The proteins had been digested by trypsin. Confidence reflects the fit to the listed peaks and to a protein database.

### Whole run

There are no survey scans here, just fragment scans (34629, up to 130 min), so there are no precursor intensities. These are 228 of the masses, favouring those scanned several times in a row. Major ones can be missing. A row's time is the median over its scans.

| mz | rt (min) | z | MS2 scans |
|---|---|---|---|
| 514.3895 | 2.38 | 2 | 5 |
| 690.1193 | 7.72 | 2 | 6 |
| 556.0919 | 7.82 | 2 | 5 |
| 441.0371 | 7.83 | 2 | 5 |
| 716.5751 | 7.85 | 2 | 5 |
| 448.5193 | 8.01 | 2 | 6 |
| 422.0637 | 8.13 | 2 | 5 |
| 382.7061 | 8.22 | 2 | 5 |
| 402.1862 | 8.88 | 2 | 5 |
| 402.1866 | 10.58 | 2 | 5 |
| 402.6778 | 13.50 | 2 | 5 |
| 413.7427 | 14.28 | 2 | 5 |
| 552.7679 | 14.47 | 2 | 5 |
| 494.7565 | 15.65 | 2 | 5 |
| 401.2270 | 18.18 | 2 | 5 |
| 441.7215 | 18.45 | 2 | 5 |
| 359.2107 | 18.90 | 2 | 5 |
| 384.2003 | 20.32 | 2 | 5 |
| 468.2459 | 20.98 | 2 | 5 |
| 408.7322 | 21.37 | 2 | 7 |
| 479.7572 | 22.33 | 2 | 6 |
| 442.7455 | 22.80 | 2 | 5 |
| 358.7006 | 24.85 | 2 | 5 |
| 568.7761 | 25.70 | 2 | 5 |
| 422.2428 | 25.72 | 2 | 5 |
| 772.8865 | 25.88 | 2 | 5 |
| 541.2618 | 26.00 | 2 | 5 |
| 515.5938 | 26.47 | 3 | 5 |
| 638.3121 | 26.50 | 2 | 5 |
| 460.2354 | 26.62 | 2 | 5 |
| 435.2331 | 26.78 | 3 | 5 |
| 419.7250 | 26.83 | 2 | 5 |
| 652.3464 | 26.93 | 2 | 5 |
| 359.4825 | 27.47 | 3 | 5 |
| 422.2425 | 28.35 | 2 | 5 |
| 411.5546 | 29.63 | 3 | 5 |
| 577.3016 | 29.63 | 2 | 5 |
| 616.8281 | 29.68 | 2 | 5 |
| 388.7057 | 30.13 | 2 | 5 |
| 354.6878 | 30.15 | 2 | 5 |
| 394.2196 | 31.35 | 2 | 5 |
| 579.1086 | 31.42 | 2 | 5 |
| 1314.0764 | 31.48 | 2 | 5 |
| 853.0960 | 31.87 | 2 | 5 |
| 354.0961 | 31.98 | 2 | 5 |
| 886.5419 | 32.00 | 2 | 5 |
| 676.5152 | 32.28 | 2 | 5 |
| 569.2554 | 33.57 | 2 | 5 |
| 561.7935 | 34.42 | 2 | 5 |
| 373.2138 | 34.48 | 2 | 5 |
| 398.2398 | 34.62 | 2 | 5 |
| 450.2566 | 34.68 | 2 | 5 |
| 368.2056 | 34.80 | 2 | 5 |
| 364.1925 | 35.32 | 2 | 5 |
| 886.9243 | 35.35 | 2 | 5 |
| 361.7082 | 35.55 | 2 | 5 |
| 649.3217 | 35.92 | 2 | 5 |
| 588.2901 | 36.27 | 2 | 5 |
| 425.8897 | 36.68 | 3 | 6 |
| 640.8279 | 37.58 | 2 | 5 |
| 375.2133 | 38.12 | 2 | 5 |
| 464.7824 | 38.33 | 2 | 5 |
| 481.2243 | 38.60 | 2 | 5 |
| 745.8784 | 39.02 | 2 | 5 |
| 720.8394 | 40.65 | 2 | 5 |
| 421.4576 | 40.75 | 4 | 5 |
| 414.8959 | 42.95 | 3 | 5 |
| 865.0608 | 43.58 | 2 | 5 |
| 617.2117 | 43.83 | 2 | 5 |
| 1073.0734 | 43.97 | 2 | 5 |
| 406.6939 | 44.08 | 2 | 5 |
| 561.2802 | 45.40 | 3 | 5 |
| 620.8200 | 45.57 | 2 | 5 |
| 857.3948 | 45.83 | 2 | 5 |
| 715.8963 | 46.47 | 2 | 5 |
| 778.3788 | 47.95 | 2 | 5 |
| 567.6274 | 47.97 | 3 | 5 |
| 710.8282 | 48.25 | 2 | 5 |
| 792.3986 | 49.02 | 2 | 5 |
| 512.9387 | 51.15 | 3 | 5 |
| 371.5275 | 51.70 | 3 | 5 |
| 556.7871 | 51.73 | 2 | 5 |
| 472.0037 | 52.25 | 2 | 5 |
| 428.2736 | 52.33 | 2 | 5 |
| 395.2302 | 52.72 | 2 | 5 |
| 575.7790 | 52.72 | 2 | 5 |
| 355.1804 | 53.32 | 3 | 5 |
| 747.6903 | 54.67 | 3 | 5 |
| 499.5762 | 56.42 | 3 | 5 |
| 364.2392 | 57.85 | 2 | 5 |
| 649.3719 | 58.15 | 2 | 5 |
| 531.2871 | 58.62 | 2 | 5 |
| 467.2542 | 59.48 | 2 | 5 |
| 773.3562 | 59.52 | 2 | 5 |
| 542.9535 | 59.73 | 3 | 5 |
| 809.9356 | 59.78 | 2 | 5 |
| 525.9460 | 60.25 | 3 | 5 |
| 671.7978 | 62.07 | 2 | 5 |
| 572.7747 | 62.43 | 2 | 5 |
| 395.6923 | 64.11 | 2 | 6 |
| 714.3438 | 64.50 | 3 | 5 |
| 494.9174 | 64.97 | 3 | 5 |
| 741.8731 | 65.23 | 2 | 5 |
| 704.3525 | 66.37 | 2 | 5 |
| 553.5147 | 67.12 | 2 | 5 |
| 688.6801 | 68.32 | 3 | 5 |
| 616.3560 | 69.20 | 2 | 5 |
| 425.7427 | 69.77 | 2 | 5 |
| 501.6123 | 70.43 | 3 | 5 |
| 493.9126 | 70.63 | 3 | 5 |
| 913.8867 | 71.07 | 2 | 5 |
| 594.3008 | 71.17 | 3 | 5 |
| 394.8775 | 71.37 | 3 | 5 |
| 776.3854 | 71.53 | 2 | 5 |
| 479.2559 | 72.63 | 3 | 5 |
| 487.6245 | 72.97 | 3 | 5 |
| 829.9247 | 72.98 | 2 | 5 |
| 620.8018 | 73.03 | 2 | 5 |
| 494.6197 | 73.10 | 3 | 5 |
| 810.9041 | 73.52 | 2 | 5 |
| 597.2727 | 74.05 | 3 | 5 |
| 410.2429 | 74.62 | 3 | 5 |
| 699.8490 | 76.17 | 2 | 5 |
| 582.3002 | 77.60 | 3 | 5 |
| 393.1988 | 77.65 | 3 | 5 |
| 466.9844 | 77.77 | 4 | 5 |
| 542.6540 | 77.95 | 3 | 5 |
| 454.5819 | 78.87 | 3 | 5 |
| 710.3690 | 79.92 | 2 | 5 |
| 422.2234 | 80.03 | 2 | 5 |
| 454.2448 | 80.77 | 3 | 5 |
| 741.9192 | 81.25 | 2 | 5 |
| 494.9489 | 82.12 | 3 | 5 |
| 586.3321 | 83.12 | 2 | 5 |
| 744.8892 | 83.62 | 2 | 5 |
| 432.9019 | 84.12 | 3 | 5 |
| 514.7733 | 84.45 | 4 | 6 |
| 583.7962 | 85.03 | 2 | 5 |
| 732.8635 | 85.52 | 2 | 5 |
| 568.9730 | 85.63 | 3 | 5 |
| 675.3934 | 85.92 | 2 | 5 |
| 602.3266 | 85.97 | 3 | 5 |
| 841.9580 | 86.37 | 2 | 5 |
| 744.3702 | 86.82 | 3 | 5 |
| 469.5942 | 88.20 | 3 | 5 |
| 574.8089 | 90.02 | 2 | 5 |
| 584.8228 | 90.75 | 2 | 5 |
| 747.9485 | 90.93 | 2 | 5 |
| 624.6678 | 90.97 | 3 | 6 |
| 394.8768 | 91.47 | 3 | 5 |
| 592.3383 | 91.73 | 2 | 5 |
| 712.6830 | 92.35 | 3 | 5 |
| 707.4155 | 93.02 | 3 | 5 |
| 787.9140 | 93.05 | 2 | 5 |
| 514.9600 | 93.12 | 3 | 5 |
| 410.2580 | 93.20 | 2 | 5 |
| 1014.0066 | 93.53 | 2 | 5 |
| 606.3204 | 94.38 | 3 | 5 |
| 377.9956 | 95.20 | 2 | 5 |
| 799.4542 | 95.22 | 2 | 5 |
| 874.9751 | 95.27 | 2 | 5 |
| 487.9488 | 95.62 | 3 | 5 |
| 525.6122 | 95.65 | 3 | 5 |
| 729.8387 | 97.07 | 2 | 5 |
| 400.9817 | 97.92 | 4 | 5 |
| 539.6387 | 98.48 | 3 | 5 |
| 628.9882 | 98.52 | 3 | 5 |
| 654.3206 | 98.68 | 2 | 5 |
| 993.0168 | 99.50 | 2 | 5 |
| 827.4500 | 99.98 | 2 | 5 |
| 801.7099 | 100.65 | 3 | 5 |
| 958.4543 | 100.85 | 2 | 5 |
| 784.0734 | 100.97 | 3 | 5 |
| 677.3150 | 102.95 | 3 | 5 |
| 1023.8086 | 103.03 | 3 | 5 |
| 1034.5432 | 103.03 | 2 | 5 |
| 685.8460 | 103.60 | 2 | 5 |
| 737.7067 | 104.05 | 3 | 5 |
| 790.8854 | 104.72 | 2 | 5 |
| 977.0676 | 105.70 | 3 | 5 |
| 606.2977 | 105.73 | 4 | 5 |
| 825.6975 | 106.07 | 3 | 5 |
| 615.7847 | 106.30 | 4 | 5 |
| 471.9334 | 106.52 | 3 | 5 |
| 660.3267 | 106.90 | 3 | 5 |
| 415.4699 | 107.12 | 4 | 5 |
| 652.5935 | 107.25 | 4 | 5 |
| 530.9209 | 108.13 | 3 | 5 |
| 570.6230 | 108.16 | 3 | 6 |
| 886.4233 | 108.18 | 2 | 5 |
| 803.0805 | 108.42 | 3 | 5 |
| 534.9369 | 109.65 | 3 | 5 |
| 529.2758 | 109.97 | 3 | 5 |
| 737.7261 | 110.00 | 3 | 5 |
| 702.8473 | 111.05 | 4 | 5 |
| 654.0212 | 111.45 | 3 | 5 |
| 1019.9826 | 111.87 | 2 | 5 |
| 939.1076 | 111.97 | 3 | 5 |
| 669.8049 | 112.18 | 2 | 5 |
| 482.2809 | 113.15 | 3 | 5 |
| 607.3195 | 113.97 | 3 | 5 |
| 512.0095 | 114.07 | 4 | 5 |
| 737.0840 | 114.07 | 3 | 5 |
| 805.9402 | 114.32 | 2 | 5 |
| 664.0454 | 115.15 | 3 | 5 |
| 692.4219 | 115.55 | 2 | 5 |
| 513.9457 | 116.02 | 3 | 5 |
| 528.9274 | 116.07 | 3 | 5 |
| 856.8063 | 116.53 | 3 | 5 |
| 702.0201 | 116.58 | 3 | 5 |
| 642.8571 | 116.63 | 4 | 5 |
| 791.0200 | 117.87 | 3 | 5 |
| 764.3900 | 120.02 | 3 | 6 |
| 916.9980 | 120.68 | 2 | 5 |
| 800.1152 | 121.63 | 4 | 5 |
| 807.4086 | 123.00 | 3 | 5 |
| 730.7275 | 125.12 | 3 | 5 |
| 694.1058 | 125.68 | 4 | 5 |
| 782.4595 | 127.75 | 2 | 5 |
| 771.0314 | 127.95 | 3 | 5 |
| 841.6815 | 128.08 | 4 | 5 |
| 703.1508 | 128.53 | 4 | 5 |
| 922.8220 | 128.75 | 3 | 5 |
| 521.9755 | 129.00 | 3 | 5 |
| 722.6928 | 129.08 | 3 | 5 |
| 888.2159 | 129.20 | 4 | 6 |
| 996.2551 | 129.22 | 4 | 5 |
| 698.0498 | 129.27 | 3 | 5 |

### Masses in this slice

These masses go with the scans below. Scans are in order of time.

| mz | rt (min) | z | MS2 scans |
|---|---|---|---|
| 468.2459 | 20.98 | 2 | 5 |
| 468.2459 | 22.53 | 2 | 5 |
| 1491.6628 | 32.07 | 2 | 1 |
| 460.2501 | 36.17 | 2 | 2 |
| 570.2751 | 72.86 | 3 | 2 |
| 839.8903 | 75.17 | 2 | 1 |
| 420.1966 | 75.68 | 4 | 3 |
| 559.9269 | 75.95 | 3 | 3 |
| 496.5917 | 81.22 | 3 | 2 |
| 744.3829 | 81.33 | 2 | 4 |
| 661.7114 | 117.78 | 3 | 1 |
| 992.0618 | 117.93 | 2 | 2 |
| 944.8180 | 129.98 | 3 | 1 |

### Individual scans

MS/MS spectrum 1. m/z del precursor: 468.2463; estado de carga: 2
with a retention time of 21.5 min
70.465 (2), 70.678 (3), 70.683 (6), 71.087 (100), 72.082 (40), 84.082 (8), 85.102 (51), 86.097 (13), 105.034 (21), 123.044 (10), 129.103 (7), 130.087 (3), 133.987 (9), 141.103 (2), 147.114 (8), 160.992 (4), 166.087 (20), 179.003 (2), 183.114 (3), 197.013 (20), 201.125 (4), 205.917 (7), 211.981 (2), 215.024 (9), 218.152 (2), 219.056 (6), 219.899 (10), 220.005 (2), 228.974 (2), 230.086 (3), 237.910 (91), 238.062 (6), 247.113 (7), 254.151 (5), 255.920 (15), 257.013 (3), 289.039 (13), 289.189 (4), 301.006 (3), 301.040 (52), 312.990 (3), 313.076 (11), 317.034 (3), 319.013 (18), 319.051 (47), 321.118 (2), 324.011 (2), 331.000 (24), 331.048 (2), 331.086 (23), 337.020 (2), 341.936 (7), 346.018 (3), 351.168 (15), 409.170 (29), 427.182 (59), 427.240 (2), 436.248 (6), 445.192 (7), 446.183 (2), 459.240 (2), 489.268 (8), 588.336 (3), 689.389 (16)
Marked peaks: y1 (147.114), y2 (218.152), y3 (289.189), y5 (489.268), y6 (588.336), y7 (689.389), b2 (247.113), y1-H2O (129.103), y1-NH3 (130.087), y2-NH3 (201.125), b2-CH4SO (183.114), precursor-CH4SO++ (436.248), precursor-H2O++ (459.240), Imm-V (72.082), Imm-K-NH3 (84.082)
Top hit: VM[Oxidation]TVAEAAK
Probability: 0.90

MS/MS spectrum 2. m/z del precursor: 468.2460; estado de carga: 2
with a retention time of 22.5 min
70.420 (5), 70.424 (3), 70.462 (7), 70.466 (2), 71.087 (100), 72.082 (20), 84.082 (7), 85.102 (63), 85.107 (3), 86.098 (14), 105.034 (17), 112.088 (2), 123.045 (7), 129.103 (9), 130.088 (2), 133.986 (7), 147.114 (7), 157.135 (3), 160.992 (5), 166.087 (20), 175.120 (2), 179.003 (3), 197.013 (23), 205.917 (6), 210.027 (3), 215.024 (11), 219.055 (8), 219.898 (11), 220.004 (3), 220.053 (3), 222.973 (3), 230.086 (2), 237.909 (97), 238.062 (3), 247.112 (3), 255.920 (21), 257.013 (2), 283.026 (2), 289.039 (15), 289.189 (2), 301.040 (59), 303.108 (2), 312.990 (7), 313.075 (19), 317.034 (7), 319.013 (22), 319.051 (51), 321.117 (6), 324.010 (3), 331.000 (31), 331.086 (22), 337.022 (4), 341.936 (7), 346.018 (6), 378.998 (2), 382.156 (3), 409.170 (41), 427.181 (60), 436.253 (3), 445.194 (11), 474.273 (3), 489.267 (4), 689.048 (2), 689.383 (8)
Same precursor as scan 1. Recurring here: that scan's b2, y1, y3, y5 and y7.
Marked peaks: y1 (147.114), y3 (289.189), y5 (489.267), y7 (689.383), b2 (247.112), y1-H2O (129.103), y1-NH3 (130.088), Imm-V (72.082), Imm-K-NH3 (84.082)
Top hit: VM[Oxidation]TVAEAAK
Probability: 0.85
Not ruled out: none of these (confidence 0.15)

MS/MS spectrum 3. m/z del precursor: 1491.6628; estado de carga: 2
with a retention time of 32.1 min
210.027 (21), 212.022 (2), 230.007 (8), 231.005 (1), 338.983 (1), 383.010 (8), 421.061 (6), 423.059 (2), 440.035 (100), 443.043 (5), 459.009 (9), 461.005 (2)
Marked peaks: no assignments
Top hit: not identified

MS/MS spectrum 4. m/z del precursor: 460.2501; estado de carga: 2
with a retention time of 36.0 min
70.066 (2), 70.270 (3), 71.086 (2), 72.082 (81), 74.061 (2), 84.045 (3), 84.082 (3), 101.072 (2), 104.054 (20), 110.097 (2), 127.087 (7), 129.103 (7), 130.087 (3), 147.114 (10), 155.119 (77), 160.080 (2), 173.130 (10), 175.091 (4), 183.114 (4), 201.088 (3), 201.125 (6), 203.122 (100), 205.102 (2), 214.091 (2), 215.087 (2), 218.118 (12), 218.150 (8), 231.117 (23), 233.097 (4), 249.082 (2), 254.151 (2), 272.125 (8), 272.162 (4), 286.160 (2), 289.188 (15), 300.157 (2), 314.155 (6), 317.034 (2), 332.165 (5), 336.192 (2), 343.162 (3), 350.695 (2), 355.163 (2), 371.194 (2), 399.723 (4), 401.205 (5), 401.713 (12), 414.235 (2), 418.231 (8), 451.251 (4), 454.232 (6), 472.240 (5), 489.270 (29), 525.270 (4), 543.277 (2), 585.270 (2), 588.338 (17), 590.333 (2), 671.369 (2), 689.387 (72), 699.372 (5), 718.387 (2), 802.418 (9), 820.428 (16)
Compared with scan 2, the neutral mass is about 15.99 Da lighter. Shared peaks include scan 2's y1, y3, y5 and y7. Moved by the same mass: that scan's b2 to 231.117.
Marked peaks: y1 (147.114), y2 (218.150), y3 (289.188), y4 (418.231), y5 (489.270), y6 (588.338), y7 (689.387), y8 (820.428), b2 (231.117), b3 (332.165), y1-H2O (129.103), y1-NH3 (130.087), y2-NH3 (201.125), y3-NH3 (272.162), y4-NH3 (401.205), y5-NH3 (472.240), y6-NH3++ (286.160), y7-H2O (671.369), y7-H2O++ (336.192), y8-H2O (802.418), y8-H2O++ (401.713), b3-H2O (314.155), a2 (203.122), precursor-H2O++ (451.251), int AE (201.088), int MT-CO (205.102), int MT-H2O (215.087), int MT (233.097), int AEA (272.125), int VAE (300.157), int AEAA (343.162), int VAEA (371.194), Imm-V (72.082), Imm-T (74.061), Imm-E-H2O (84.045), Imm-K-NH3 (84.082), Imm-M (104.054)
Top hit: VMTVAEAAK
Probability: 0.99

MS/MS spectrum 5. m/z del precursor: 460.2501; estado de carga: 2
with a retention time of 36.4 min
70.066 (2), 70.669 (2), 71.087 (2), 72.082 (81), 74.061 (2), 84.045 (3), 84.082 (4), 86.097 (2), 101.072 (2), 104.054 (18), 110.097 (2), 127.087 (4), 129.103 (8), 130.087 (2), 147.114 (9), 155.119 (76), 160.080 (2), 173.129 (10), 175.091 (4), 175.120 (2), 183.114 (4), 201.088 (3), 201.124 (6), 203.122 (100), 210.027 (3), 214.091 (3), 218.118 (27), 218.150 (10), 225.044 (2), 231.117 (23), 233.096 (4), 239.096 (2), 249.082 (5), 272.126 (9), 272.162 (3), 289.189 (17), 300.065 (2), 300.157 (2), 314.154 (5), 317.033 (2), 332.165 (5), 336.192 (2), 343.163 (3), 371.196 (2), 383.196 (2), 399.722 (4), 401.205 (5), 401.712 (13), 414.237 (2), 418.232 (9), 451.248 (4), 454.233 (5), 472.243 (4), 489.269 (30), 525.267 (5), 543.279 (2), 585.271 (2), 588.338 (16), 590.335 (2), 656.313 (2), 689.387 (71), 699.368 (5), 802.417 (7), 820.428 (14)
The same precursor as scan 4 and at about the same time. Recurring here: that scan's y1, y2, y3, y4, y5, y6, y7 and y8.
Marked peaks: y1 (147.114), y2 (218.150), y3 (289.189), y4 (418.232), y5 (489.269), y6 (588.338), y7 (689.387), y8 (820.428), b2 (231.117), b3 (332.165), y1-H2O (129.103), y1-NH3 (130.087), y2-NH3 (201.124), y3-NH3 (272.162), y4-NH3 (401.205), y5-NH3 (472.243), y7-H2O++ (336.192), y8-H2O (802.417), y8-H2O++ (401.712), b3-H2O (314.154), a2 (203.122), precursor-H2O++ (451.248), int AE (201.088), int MT (233.096), int AEA (272.126), int VAE (300.157), int AEAA (343.163), int VAEA (371.196), Imm-V (72.082), Imm-T (74.061), Imm-E-H2O (84.045), Imm-K-NH3 (84.082), Imm-M (104.054)
Top hit: VMTVAEAAK
Probability: 0.99

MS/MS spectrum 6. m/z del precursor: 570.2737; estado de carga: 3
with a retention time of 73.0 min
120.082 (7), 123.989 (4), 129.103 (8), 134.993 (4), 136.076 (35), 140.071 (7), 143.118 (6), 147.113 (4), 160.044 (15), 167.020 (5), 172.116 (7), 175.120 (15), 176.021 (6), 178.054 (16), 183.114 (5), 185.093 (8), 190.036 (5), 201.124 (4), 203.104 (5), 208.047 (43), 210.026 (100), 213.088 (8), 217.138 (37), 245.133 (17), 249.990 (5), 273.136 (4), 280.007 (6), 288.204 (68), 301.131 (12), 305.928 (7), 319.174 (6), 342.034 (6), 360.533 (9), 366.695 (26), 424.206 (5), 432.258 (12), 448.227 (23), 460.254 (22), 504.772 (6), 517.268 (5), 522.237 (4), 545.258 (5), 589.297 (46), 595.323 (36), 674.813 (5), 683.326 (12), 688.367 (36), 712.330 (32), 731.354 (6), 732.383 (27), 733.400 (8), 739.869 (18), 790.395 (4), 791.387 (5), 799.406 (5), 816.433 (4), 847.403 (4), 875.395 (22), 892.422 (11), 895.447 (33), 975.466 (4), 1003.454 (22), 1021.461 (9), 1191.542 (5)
Marked peaks: y1 (175.120), y2 (288.204), y4 (460.254), y5 (589.297), y6 (688.367), y7 (816.433), y11++ (683.326), y12++ (739.869), y13++ (790.395), b8 (1021.461), y7-NH3 (799.406), y11-NH3++ (674.813), y12-NH3++ (731.354), b2-H2O (213.088), b6-H2O (712.330), b7-H2O (875.395), b8-H2O (1003.454), a2 (203.104), Imm-Y (136.076)
Top hit: ETIDRDYQVEGDLR
Probability: 0.99

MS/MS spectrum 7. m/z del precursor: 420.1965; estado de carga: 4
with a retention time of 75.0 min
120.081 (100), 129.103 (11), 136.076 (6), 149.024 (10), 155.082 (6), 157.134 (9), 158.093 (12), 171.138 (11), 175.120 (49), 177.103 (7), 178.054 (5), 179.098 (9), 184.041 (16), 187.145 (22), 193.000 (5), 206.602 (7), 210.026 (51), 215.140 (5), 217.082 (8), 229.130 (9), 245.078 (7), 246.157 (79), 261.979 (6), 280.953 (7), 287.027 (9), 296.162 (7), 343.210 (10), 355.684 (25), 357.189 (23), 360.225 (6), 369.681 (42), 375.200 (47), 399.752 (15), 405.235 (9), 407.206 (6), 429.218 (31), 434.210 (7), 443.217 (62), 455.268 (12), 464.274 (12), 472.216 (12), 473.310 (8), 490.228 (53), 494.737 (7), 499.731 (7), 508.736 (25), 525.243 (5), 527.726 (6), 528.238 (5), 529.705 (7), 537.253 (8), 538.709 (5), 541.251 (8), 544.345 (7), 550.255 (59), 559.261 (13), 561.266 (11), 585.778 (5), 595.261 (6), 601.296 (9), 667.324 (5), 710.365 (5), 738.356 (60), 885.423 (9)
Marked peaks: y1 (175.120), y2 (246.157), y3 (375.200), y4 (490.228), y5 (561.266), b2 (215.140), b5 (601.296), b6 (738.356), b6++ (369.681), b7 (885.423), b7++ (443.217), b8++ (508.736), b9++ (559.261), y1-NH3 (158.093), y2-NH3 (229.130), y3-H2O (357.189), y3-H2O++ (179.098), y4-H2O (472.216), b7-H2O++ (434.210), b8-H2O++ (499.731), b9-H2O++ (550.255), b10-H2O++ (585.778), a2 (187.145), a6 (710.365), int DE-CO (217.082), int DE (245.078), Imm-F (120.081)
Top hit: TLDRDHFMTADEAR
Probability: 0.99

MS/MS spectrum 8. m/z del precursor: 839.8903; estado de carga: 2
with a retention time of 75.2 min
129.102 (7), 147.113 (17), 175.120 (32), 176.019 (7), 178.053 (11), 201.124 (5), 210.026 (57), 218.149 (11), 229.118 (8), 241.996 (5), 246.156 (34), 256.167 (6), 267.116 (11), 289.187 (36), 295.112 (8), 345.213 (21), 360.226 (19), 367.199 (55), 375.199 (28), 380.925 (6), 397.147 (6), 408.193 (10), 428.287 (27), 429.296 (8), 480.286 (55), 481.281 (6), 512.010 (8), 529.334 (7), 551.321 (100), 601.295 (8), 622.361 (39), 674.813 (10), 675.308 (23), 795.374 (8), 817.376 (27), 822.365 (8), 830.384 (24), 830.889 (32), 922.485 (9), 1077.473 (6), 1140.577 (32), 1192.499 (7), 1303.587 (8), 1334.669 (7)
Marked peaks: y1 (175.120), y2 (246.156), y3 (375.199), y9 (1077.473), y10 (1192.499), y11++ (674.813), b5 (601.295), b11 (1303.587), precursor-H2O++ (830.384), precursor-NH3++ (830.889)
Top hit: TLDRDHFMTADEAR selected as M+1
Probability: 0.80
Not ruled out: none of these (confidence 0.20)

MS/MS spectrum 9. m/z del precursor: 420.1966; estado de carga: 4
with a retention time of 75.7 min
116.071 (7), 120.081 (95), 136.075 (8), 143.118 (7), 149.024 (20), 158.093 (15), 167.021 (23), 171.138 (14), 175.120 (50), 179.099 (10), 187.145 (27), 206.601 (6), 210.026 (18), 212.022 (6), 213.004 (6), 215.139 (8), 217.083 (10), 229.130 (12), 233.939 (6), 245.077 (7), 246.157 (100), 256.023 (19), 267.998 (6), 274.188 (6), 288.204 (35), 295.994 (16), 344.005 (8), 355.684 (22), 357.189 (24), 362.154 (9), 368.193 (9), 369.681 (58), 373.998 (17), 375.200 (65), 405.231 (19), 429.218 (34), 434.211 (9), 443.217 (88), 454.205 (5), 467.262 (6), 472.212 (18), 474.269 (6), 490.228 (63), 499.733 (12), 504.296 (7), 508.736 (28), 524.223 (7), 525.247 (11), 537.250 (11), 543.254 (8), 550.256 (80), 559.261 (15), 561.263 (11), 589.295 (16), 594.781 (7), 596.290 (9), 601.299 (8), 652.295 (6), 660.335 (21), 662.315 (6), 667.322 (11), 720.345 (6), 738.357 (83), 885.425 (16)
The same precursor as scan 7. Shared peaks include that scan's b7++, b8++, b9++, y1, y2, y3, y4 and y5.
Marked peaks: y1 (175.120), y2 (246.157), y3 (375.200), y4 (490.228), y5 (561.263), y6 (662.315), b2 (215.139), b5 (601.299), b6 (738.357), b6++ (369.681), b7 (885.425), b7++ (443.217), b8++ (508.736), b9++ (559.261), b10++ (594.781), b11++ (652.295), y1-NH3 (158.093), y2-NH3 (229.130), y3-H2O (357.189), y3-H2O++ (179.099), y4-H2O (472.212), y5-H2O (543.254), b6-H2O (720.345), b7-H2O++ (434.211), b8-H2O++ (499.733), b9-H2O++ (550.256), a2 (187.145), int DE-CO (217.083), int DE (245.077), int DRDH (524.223), Imm-F (120.081)
Top hit: TLDRDHFMTADEAR
Probability: 0.99

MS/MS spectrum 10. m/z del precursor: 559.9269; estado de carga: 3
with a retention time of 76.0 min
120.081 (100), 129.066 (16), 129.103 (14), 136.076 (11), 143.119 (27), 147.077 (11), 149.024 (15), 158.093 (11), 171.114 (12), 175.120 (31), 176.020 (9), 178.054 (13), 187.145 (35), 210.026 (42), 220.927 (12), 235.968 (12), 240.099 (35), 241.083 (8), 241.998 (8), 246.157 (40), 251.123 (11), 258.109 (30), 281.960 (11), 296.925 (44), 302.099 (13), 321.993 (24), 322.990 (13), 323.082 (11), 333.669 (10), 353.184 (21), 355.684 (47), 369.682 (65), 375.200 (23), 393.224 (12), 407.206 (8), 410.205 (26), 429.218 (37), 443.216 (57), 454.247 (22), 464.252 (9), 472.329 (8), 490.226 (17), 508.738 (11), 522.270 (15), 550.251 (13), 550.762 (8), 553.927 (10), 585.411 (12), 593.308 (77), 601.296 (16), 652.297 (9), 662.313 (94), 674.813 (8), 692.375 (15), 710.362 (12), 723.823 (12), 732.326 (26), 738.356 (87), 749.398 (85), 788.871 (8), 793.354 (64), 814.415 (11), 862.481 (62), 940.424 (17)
Same neutral mass as scan 9, at another charge and at about the same time. Recurring here: scan 9's b7++, b8++, b11++, y1, y2, y3, y4 and y6.
Marked peaks: y1 (175.120), y2 (246.157), y3 (375.200), y4 (490.226), y6 (662.313), y7 (793.354), y8 (940.424), y11++ (674.813), y12++ (732.326), y13++ (788.871), b5 (601.296), b6 (738.356), b6++ (369.682), b7++ (443.216), b8++ (508.738), b11++ (652.297), y1-NH3 (158.093), b9-H2O++ (550.251), a2 (187.145), a6 (710.362), precursor-H2O+++ (553.927), Imm-F (120.081)
Top hit: TLDRDHFMTADEAR
Probability: 0.99

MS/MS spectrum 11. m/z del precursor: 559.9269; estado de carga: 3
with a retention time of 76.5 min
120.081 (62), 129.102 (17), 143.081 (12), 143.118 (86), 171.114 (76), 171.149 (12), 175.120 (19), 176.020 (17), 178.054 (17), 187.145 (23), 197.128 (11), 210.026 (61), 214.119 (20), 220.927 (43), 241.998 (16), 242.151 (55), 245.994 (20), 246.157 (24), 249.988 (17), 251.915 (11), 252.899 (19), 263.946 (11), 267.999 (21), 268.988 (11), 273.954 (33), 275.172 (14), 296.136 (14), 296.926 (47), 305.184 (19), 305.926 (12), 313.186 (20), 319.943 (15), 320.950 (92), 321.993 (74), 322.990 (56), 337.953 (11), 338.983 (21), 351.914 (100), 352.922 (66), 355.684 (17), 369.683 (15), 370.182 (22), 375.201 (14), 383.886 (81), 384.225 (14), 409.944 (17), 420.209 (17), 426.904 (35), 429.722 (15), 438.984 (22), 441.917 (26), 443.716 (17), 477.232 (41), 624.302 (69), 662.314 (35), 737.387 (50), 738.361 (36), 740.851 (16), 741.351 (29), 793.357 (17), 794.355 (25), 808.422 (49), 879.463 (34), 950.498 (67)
Same precursor as scan 10. The peaks in common include that scan's b6, b6++, y1, y2, y3, y6 and y7.
Marked peaks: y1 (175.120), y2 (246.157), y3 (375.201), y6 (662.314), y7 (793.357), b6 (738.361), b6++ (369.683), b2-H2O (197.128), a2 (187.145), Imm-F (120.081)
Top hit: TLDRDHFMTADEAR
Probability: 0.90
Probably co-isolated: AVAAAIFGDGTK, 2+, precursor 560.80. Ions: b2 (171.114), b3 (242.151), y3 (305.184), b4 (313.186), b5 (384.225), y4 (420.209), y5 (477.232), y6 (624.302), y7 (737.387), y8 (808.422), y9 (879.463), y10 (950.498)

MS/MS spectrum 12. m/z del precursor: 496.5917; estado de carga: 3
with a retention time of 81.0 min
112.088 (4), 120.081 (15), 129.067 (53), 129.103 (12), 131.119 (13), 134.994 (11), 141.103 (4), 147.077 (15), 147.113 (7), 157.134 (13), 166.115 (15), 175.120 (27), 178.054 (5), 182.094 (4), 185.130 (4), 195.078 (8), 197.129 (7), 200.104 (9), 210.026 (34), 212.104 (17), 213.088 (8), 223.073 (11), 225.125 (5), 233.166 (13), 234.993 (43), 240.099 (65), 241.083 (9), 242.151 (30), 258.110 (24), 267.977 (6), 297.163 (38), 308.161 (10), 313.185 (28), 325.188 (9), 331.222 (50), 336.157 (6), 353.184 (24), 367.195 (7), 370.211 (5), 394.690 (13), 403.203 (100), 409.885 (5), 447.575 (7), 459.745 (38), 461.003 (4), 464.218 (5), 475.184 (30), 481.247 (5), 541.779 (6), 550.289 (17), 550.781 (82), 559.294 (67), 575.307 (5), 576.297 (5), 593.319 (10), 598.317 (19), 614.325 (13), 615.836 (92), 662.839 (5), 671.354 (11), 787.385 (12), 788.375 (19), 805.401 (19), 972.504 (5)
Marked peaks: y1 (175.120), y2 (331.222), y2++ (166.115), y4 (593.319), y4++ (297.163), y6 (805.401), y6++ (403.203), y7++ (459.745), y9++ (559.294), y10++ (615.836), b2 (258.110), y4-H2O (575.307), y4-NH3 (576.297), y6-H2O (787.385), y6-NH3 (788.375), y6-NH3++ (394.690), y9-H2O++ (550.289), y9-NH3++ (550.781), y11-NH3++ (671.354), b2-H2O (240.099), b2-NH3 (241.083), b3-H2O (353.184), b4-H2O (481.247), int AL-CO (157.134), int AL (185.130), int QA (200.104), int PD (213.088), int QL (242.151), int QLQ (370.211), int PDFD (475.184), Imm-R-NH3 (112.088), Imm-F (120.081)
Top hit: EQLQALPDFDRR
Probability: 0.99

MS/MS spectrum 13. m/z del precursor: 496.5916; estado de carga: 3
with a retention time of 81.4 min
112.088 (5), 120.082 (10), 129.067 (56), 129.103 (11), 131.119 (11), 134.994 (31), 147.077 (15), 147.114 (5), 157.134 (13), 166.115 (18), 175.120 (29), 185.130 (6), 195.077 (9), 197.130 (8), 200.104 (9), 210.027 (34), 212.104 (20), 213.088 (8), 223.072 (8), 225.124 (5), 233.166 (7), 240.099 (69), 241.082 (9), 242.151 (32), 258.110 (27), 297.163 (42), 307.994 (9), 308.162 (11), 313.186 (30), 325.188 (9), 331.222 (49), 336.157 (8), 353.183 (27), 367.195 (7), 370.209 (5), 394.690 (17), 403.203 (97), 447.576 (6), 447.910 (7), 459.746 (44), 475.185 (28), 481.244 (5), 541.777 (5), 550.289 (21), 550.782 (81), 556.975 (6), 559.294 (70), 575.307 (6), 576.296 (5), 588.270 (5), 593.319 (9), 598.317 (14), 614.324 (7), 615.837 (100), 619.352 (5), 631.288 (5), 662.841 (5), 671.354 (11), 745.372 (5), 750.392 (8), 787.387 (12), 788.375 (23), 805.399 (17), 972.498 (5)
The same precursor as scan 12 and at about the same time. The peaks in common include scan 12's y2++, y4, y4++, y6, y6++, y7++, y9++ and y10++.
Marked peaks: y1 (175.120), y2 (331.222), y2++ (166.115), y4 (593.319), y4++ (297.163), y6 (805.399), y6++ (403.203), y7++ (459.746), y9++ (559.294), y10++ (615.837), b2 (258.110), y4-H2O (575.307), y4-NH3 (576.296), y6-H2O (787.387), y6-NH3 (788.375), y6-NH3++ (394.690), y8-NH3 (972.498), y9-H2O++ (550.289), y9-NH3++ (550.782), y11-NH3++ (671.354), b2-H2O (240.099), b2-NH3 (241.082), b3-H2O (353.183), b4-H2O (481.244), int AL-CO (157.134), int AL (185.130), int QA (200.104), int PD (213.088), int QL (242.151), int QLQ (370.209), int PDFD (475.185), int PDFDR (631.288), Imm-R-NH3 (112.088), Imm-F (120.082)
Top hit: EQLQALPDFDRR
Probability: 0.99

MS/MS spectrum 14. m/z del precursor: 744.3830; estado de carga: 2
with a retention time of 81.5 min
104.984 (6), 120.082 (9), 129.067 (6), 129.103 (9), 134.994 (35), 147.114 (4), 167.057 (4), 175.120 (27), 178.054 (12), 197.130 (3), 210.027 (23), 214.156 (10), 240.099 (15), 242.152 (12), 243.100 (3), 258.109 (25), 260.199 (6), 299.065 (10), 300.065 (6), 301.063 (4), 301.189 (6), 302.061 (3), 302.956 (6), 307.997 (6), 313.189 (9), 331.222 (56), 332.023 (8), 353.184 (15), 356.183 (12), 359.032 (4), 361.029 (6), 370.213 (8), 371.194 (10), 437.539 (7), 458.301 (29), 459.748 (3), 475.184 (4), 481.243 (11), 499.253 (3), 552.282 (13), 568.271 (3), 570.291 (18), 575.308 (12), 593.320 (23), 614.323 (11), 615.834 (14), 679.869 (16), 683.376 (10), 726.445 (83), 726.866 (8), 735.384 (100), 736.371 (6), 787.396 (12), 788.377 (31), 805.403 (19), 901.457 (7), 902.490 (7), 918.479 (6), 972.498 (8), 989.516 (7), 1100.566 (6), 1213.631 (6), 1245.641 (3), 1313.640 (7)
Same neutral mass as scan 13, at another charge and at about the same time. Recurring here: scan 13's b2, y1, y2, y4, y6, y7++ and y10++.
Marked peaks: y1 (175.120), y2 (331.222), y4 (593.320), y6 (805.403), y7 (918.479), y7++ (459.748), y8 (989.516), y10++ (615.834), y11++ (679.869), b2 (258.109), b3 (371.194), b4 (499.253), b5 (570.291), b6 (683.376), b11 (1313.640), y4-H2O (575.308), y6-H2O (787.396), y6-NH3 (788.377), y7-NH3 (901.457), y8-NH3 (972.498), y9-NH3 (1100.566), y10-NH3 (1213.631), b2-H2O (240.099), b3-H2O (353.184), b4-H2O (481.243), b5-H2O (552.282), precursor-H2O++ (735.384), int QL-CO (214.156), int QL (242.152), int LQA (313.189), int PDFD (475.184), Imm-F (120.082)
Top hit: EQLQALPDFDRR
Probability: 0.99

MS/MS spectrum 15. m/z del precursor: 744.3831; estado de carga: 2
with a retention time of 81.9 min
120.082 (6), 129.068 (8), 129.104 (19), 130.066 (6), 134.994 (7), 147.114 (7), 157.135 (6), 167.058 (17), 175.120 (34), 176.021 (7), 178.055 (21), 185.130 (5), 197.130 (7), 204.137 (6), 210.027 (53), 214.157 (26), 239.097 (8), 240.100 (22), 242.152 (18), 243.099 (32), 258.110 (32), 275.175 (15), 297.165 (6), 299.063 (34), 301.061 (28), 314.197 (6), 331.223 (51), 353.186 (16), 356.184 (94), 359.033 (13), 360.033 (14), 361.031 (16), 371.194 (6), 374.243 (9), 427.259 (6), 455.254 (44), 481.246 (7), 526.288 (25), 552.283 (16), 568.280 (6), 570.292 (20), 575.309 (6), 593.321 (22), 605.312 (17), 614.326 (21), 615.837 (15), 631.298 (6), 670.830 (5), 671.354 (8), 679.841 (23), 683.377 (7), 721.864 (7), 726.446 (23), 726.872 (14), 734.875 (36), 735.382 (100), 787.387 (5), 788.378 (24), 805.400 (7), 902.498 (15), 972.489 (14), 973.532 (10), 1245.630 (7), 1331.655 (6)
Same precursor as scan 14 and at about the same time. Shared peaks include scan 14's b3, b5, b6, y1, y2, y4, y6 and y10++.
Marked peaks: y1 (175.120), y2 (331.223), y4 (593.321), y6 (805.400), y10++ (615.837), b2 (258.110), b3 (371.194), b5 (570.292), b6 (683.377), y2-NH3 (314.197), y4-H2O (575.309), y6-H2O (787.387), y6-NH3 (788.378), y8-NH3 (972.489), y11-NH3++ (671.354), b2-H2O (240.100), b3-H2O (353.186), b4-H2O (481.246), b5-H2O (552.283), precursor-H2O++ (735.382), Imm-F (120.082)
Top hit: EQLQALPDFDRR
Probability: 0.99

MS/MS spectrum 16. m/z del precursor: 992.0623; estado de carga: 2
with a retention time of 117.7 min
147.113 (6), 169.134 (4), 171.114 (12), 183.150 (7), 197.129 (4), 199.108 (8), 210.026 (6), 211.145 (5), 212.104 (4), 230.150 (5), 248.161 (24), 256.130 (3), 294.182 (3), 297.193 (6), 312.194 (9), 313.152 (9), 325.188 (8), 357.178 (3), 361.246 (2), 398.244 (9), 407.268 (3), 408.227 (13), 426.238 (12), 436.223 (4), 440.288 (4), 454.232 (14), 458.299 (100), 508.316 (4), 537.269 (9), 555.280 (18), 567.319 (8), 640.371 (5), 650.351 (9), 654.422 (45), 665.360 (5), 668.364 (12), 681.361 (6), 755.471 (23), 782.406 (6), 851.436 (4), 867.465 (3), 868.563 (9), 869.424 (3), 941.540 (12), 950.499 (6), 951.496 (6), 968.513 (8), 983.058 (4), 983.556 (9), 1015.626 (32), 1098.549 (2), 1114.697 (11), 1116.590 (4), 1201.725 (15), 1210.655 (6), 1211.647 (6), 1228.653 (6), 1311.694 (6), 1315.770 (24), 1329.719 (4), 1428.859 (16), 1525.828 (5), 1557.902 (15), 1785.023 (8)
Marked peaks: y1 (147.113), y2 (248.161), y3 (361.246), y4 (458.299), y6 (654.422), y7 (755.471), y8 (868.563), y9 (1015.626), y9++ (508.316), y10 (1114.697), y11 (1201.725), y12 (1315.770), y13 (1428.859), y14 (1557.902), y17 (1785.023), y18++ (941.540), b2 (199.108), b3 (256.130), b4 (313.152), b5 (426.238), b6 (555.280), b7 (668.364), b8 (782.406), b10 (968.513), b12 (1228.653), b13 (1329.719), b15 (1525.828), y2-H2O (230.150), y4-H2O (440.288), b5-H2O (408.227), b6-H2O (537.269), b7-H2O (650.351), b9-H2O (851.436), b10-H2O (950.499), b10-NH3 (951.496), b11-NH3 (1098.549), b12-H2O (1210.655), b12-NH3 (1211.647), b13-H2O (1311.694), a2 (171.114), a5 (398.244), a7 (640.371), precursor-H2O++ (983.058), precursor-NH3++ (983.556), int PV-CO (169.134), int PI-CO (183.150), int PV (197.129), int PI (211.145), int PGG (212.104), int PVP (294.182), int LTP (312.194), int PGGL (325.188), int ELN (357.178), int PVPI (407.268), int PGGLE (454.232), int PGGLEL (567.319)
Top hit: TPGGLELNSVFLTPVPITK
Probability: 0.99

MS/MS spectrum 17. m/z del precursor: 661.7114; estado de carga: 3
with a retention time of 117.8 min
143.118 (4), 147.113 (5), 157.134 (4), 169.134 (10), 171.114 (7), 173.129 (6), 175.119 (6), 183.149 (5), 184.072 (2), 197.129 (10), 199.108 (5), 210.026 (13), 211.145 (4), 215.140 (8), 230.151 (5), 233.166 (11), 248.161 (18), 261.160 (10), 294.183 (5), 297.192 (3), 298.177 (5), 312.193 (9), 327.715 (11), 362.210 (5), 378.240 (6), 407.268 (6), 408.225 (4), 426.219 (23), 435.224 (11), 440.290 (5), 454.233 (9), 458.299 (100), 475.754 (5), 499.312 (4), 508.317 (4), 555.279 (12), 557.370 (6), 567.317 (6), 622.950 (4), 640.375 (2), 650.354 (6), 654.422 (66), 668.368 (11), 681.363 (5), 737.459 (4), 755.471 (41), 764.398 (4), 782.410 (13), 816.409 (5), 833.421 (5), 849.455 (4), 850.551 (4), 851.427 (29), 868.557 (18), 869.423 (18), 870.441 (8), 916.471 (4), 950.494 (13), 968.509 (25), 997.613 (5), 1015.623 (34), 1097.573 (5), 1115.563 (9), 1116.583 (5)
Same neutral mass as scan 16, in a different charge state and at about the same time. Shared peaks include that scan's y1, y2, y4, y6, y7, y8, y9 and y9++.
Marked peaks: y1 (147.113), y2 (248.161), y4 (458.299), y5 (557.370), y6 (654.422), y6++ (327.715), y7 (755.471), y7++ (378.240), y8 (868.557), y9 (1015.623), y9++ (508.317), b2 (199.108), b6 (555.279), b7 (668.368), b8 (782.410), b10 (968.509), y2-H2O (230.151), y4-H2O (440.290), y7-H2O (737.459), y8-H2O (850.551), y9-H2O (997.613), y9-H2O++ (499.312), b5-H2O (408.225), b7-H2O (650.354), b8-H2O (764.398), b9-H2O (851.427), b10-H2O (950.494), b11-H2O (1097.573), a2 (171.114), int PV-CO (169.134), int PI-CO (183.149), int PV (197.129), int PI (211.145), int LT (215.140), int FL-CO (233.166), int FL (261.160), int PVP (294.183), int TPV (298.177), int LTP (312.193), int FLT (362.210), int PVPI (407.268), int PGGLE (454.233), int PGGLEL (567.317)
Top hit: TPGGLELNSVFLTPVPITK
Probability: 0.99

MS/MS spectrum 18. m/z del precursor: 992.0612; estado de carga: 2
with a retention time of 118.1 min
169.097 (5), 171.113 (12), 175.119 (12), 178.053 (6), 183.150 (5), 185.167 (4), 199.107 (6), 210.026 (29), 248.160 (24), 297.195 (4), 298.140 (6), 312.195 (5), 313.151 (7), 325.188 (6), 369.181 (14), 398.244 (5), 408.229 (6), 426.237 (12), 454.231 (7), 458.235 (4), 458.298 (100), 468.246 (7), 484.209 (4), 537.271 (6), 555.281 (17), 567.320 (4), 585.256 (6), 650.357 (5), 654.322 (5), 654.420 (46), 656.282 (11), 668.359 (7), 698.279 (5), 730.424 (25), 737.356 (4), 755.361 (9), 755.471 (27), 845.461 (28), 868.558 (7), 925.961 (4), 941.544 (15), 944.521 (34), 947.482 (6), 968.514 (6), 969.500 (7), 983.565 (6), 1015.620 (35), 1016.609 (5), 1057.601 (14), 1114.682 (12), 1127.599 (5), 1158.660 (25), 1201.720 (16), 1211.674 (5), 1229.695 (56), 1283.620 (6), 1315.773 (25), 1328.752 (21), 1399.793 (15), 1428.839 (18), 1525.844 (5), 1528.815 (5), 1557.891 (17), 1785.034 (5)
Same precursor as scan 16 and at about the same time. Shared peaks include scan 16's y9, y10, y11, y12, y13, y14, y17 and y18++.
Marked peaks: y2 (248.160), y4 (458.298), y6 (654.420), y7 (755.471), y8 (868.558), y9 (1015.620), y10 (1114.682), y11 (1201.720), y12 (1315.773), y13 (1428.839), y14 (1557.891), y17 (1785.034), y18++ (941.544), b2 (199.107), b4 (313.151), b5 (426.237), b6 (555.281), b7 (668.359), b10 (968.514), b15 (1525.844), b5-H2O (408.229), b6-H2O (537.271), b7-H2O (650.357), a2 (171.113), precursor-NH3++ (983.565), int LTP (312.195), int PGGL (325.188), int PGGLE (454.231)
Top hit: TPGGLELNSVFLTPVPITK
Probability: 0.99

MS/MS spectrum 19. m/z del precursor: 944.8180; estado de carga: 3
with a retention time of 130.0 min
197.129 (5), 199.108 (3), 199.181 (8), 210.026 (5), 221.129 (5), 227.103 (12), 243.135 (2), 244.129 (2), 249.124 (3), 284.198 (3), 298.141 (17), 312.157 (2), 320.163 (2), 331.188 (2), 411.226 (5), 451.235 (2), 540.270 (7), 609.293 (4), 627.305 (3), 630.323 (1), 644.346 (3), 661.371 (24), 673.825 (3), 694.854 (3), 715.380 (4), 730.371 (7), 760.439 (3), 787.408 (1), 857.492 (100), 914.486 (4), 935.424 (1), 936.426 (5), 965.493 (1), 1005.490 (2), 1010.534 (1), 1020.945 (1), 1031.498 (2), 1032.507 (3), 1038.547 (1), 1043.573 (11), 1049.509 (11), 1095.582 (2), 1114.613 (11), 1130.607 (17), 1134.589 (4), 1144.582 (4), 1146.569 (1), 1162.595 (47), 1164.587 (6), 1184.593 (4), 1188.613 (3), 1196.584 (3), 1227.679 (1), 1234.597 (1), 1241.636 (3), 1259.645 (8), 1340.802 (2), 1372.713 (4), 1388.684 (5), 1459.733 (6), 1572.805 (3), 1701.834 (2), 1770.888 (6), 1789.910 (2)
Marked peaks: y3 (451.235), y5 (661.371), y5++ (331.188), y6 (760.439), y7 (857.492), y8 (1043.573), y9 (1130.607), y11 (1372.713), b2 (249.124), b3 (320.163), b8 (936.426), b9 (1049.509), b10 (1162.595), b11 (1259.645), b11++ (630.323), b12 (1388.684), b12++ (694.854), b13 (1459.733), b13++ (730.371), b14 (1572.805), b15 (1701.834), b20++ (1134.589), y5-NH3 (644.346), b9-H2O (1031.498), b10-H2O (1144.582), b11-H2O (1241.636), b16-H2O (1770.888), a2 (221.129), int PV (197.129), int PE-CO (199.108), int PE (227.103), int LE (243.135), int PEA (298.141), int LPEA (411.226), int PEALE (540.270), int PEALES (627.305), b9-H2O M+1 (1032.507)
Top hit: TFAYTNHTLLPEALESWPVPLFER selected as M+1
Probability: 0.99

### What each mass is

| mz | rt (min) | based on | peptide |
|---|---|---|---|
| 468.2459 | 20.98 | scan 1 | VM[Oxidation]TVAEAAK |
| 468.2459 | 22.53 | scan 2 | VM[Oxidation]TVAEAAK |
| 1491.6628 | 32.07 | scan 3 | unknown |
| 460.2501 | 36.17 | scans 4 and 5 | VMTVAEAAK |
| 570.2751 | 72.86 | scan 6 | ETIDRDYQVEGDLR |
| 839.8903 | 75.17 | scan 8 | TLDRDHFMTADEAR selected as M+1 (uncertain) |
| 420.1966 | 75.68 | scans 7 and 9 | TLDRDHFMTADEAR |
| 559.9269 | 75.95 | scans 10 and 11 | TLDRDHFMTADEAR |
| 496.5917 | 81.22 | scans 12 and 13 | EQLQALPDFDRR |
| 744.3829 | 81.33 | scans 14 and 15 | EQLQALPDFDRR |
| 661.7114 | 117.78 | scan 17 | TPGGLELNSVFLTPVPITK |
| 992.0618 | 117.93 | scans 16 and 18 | TPGGLELNSVFLTPVPITK |
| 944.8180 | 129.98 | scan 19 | TFAYTNHTLLPEALESWPVPLFER selected as M+1 |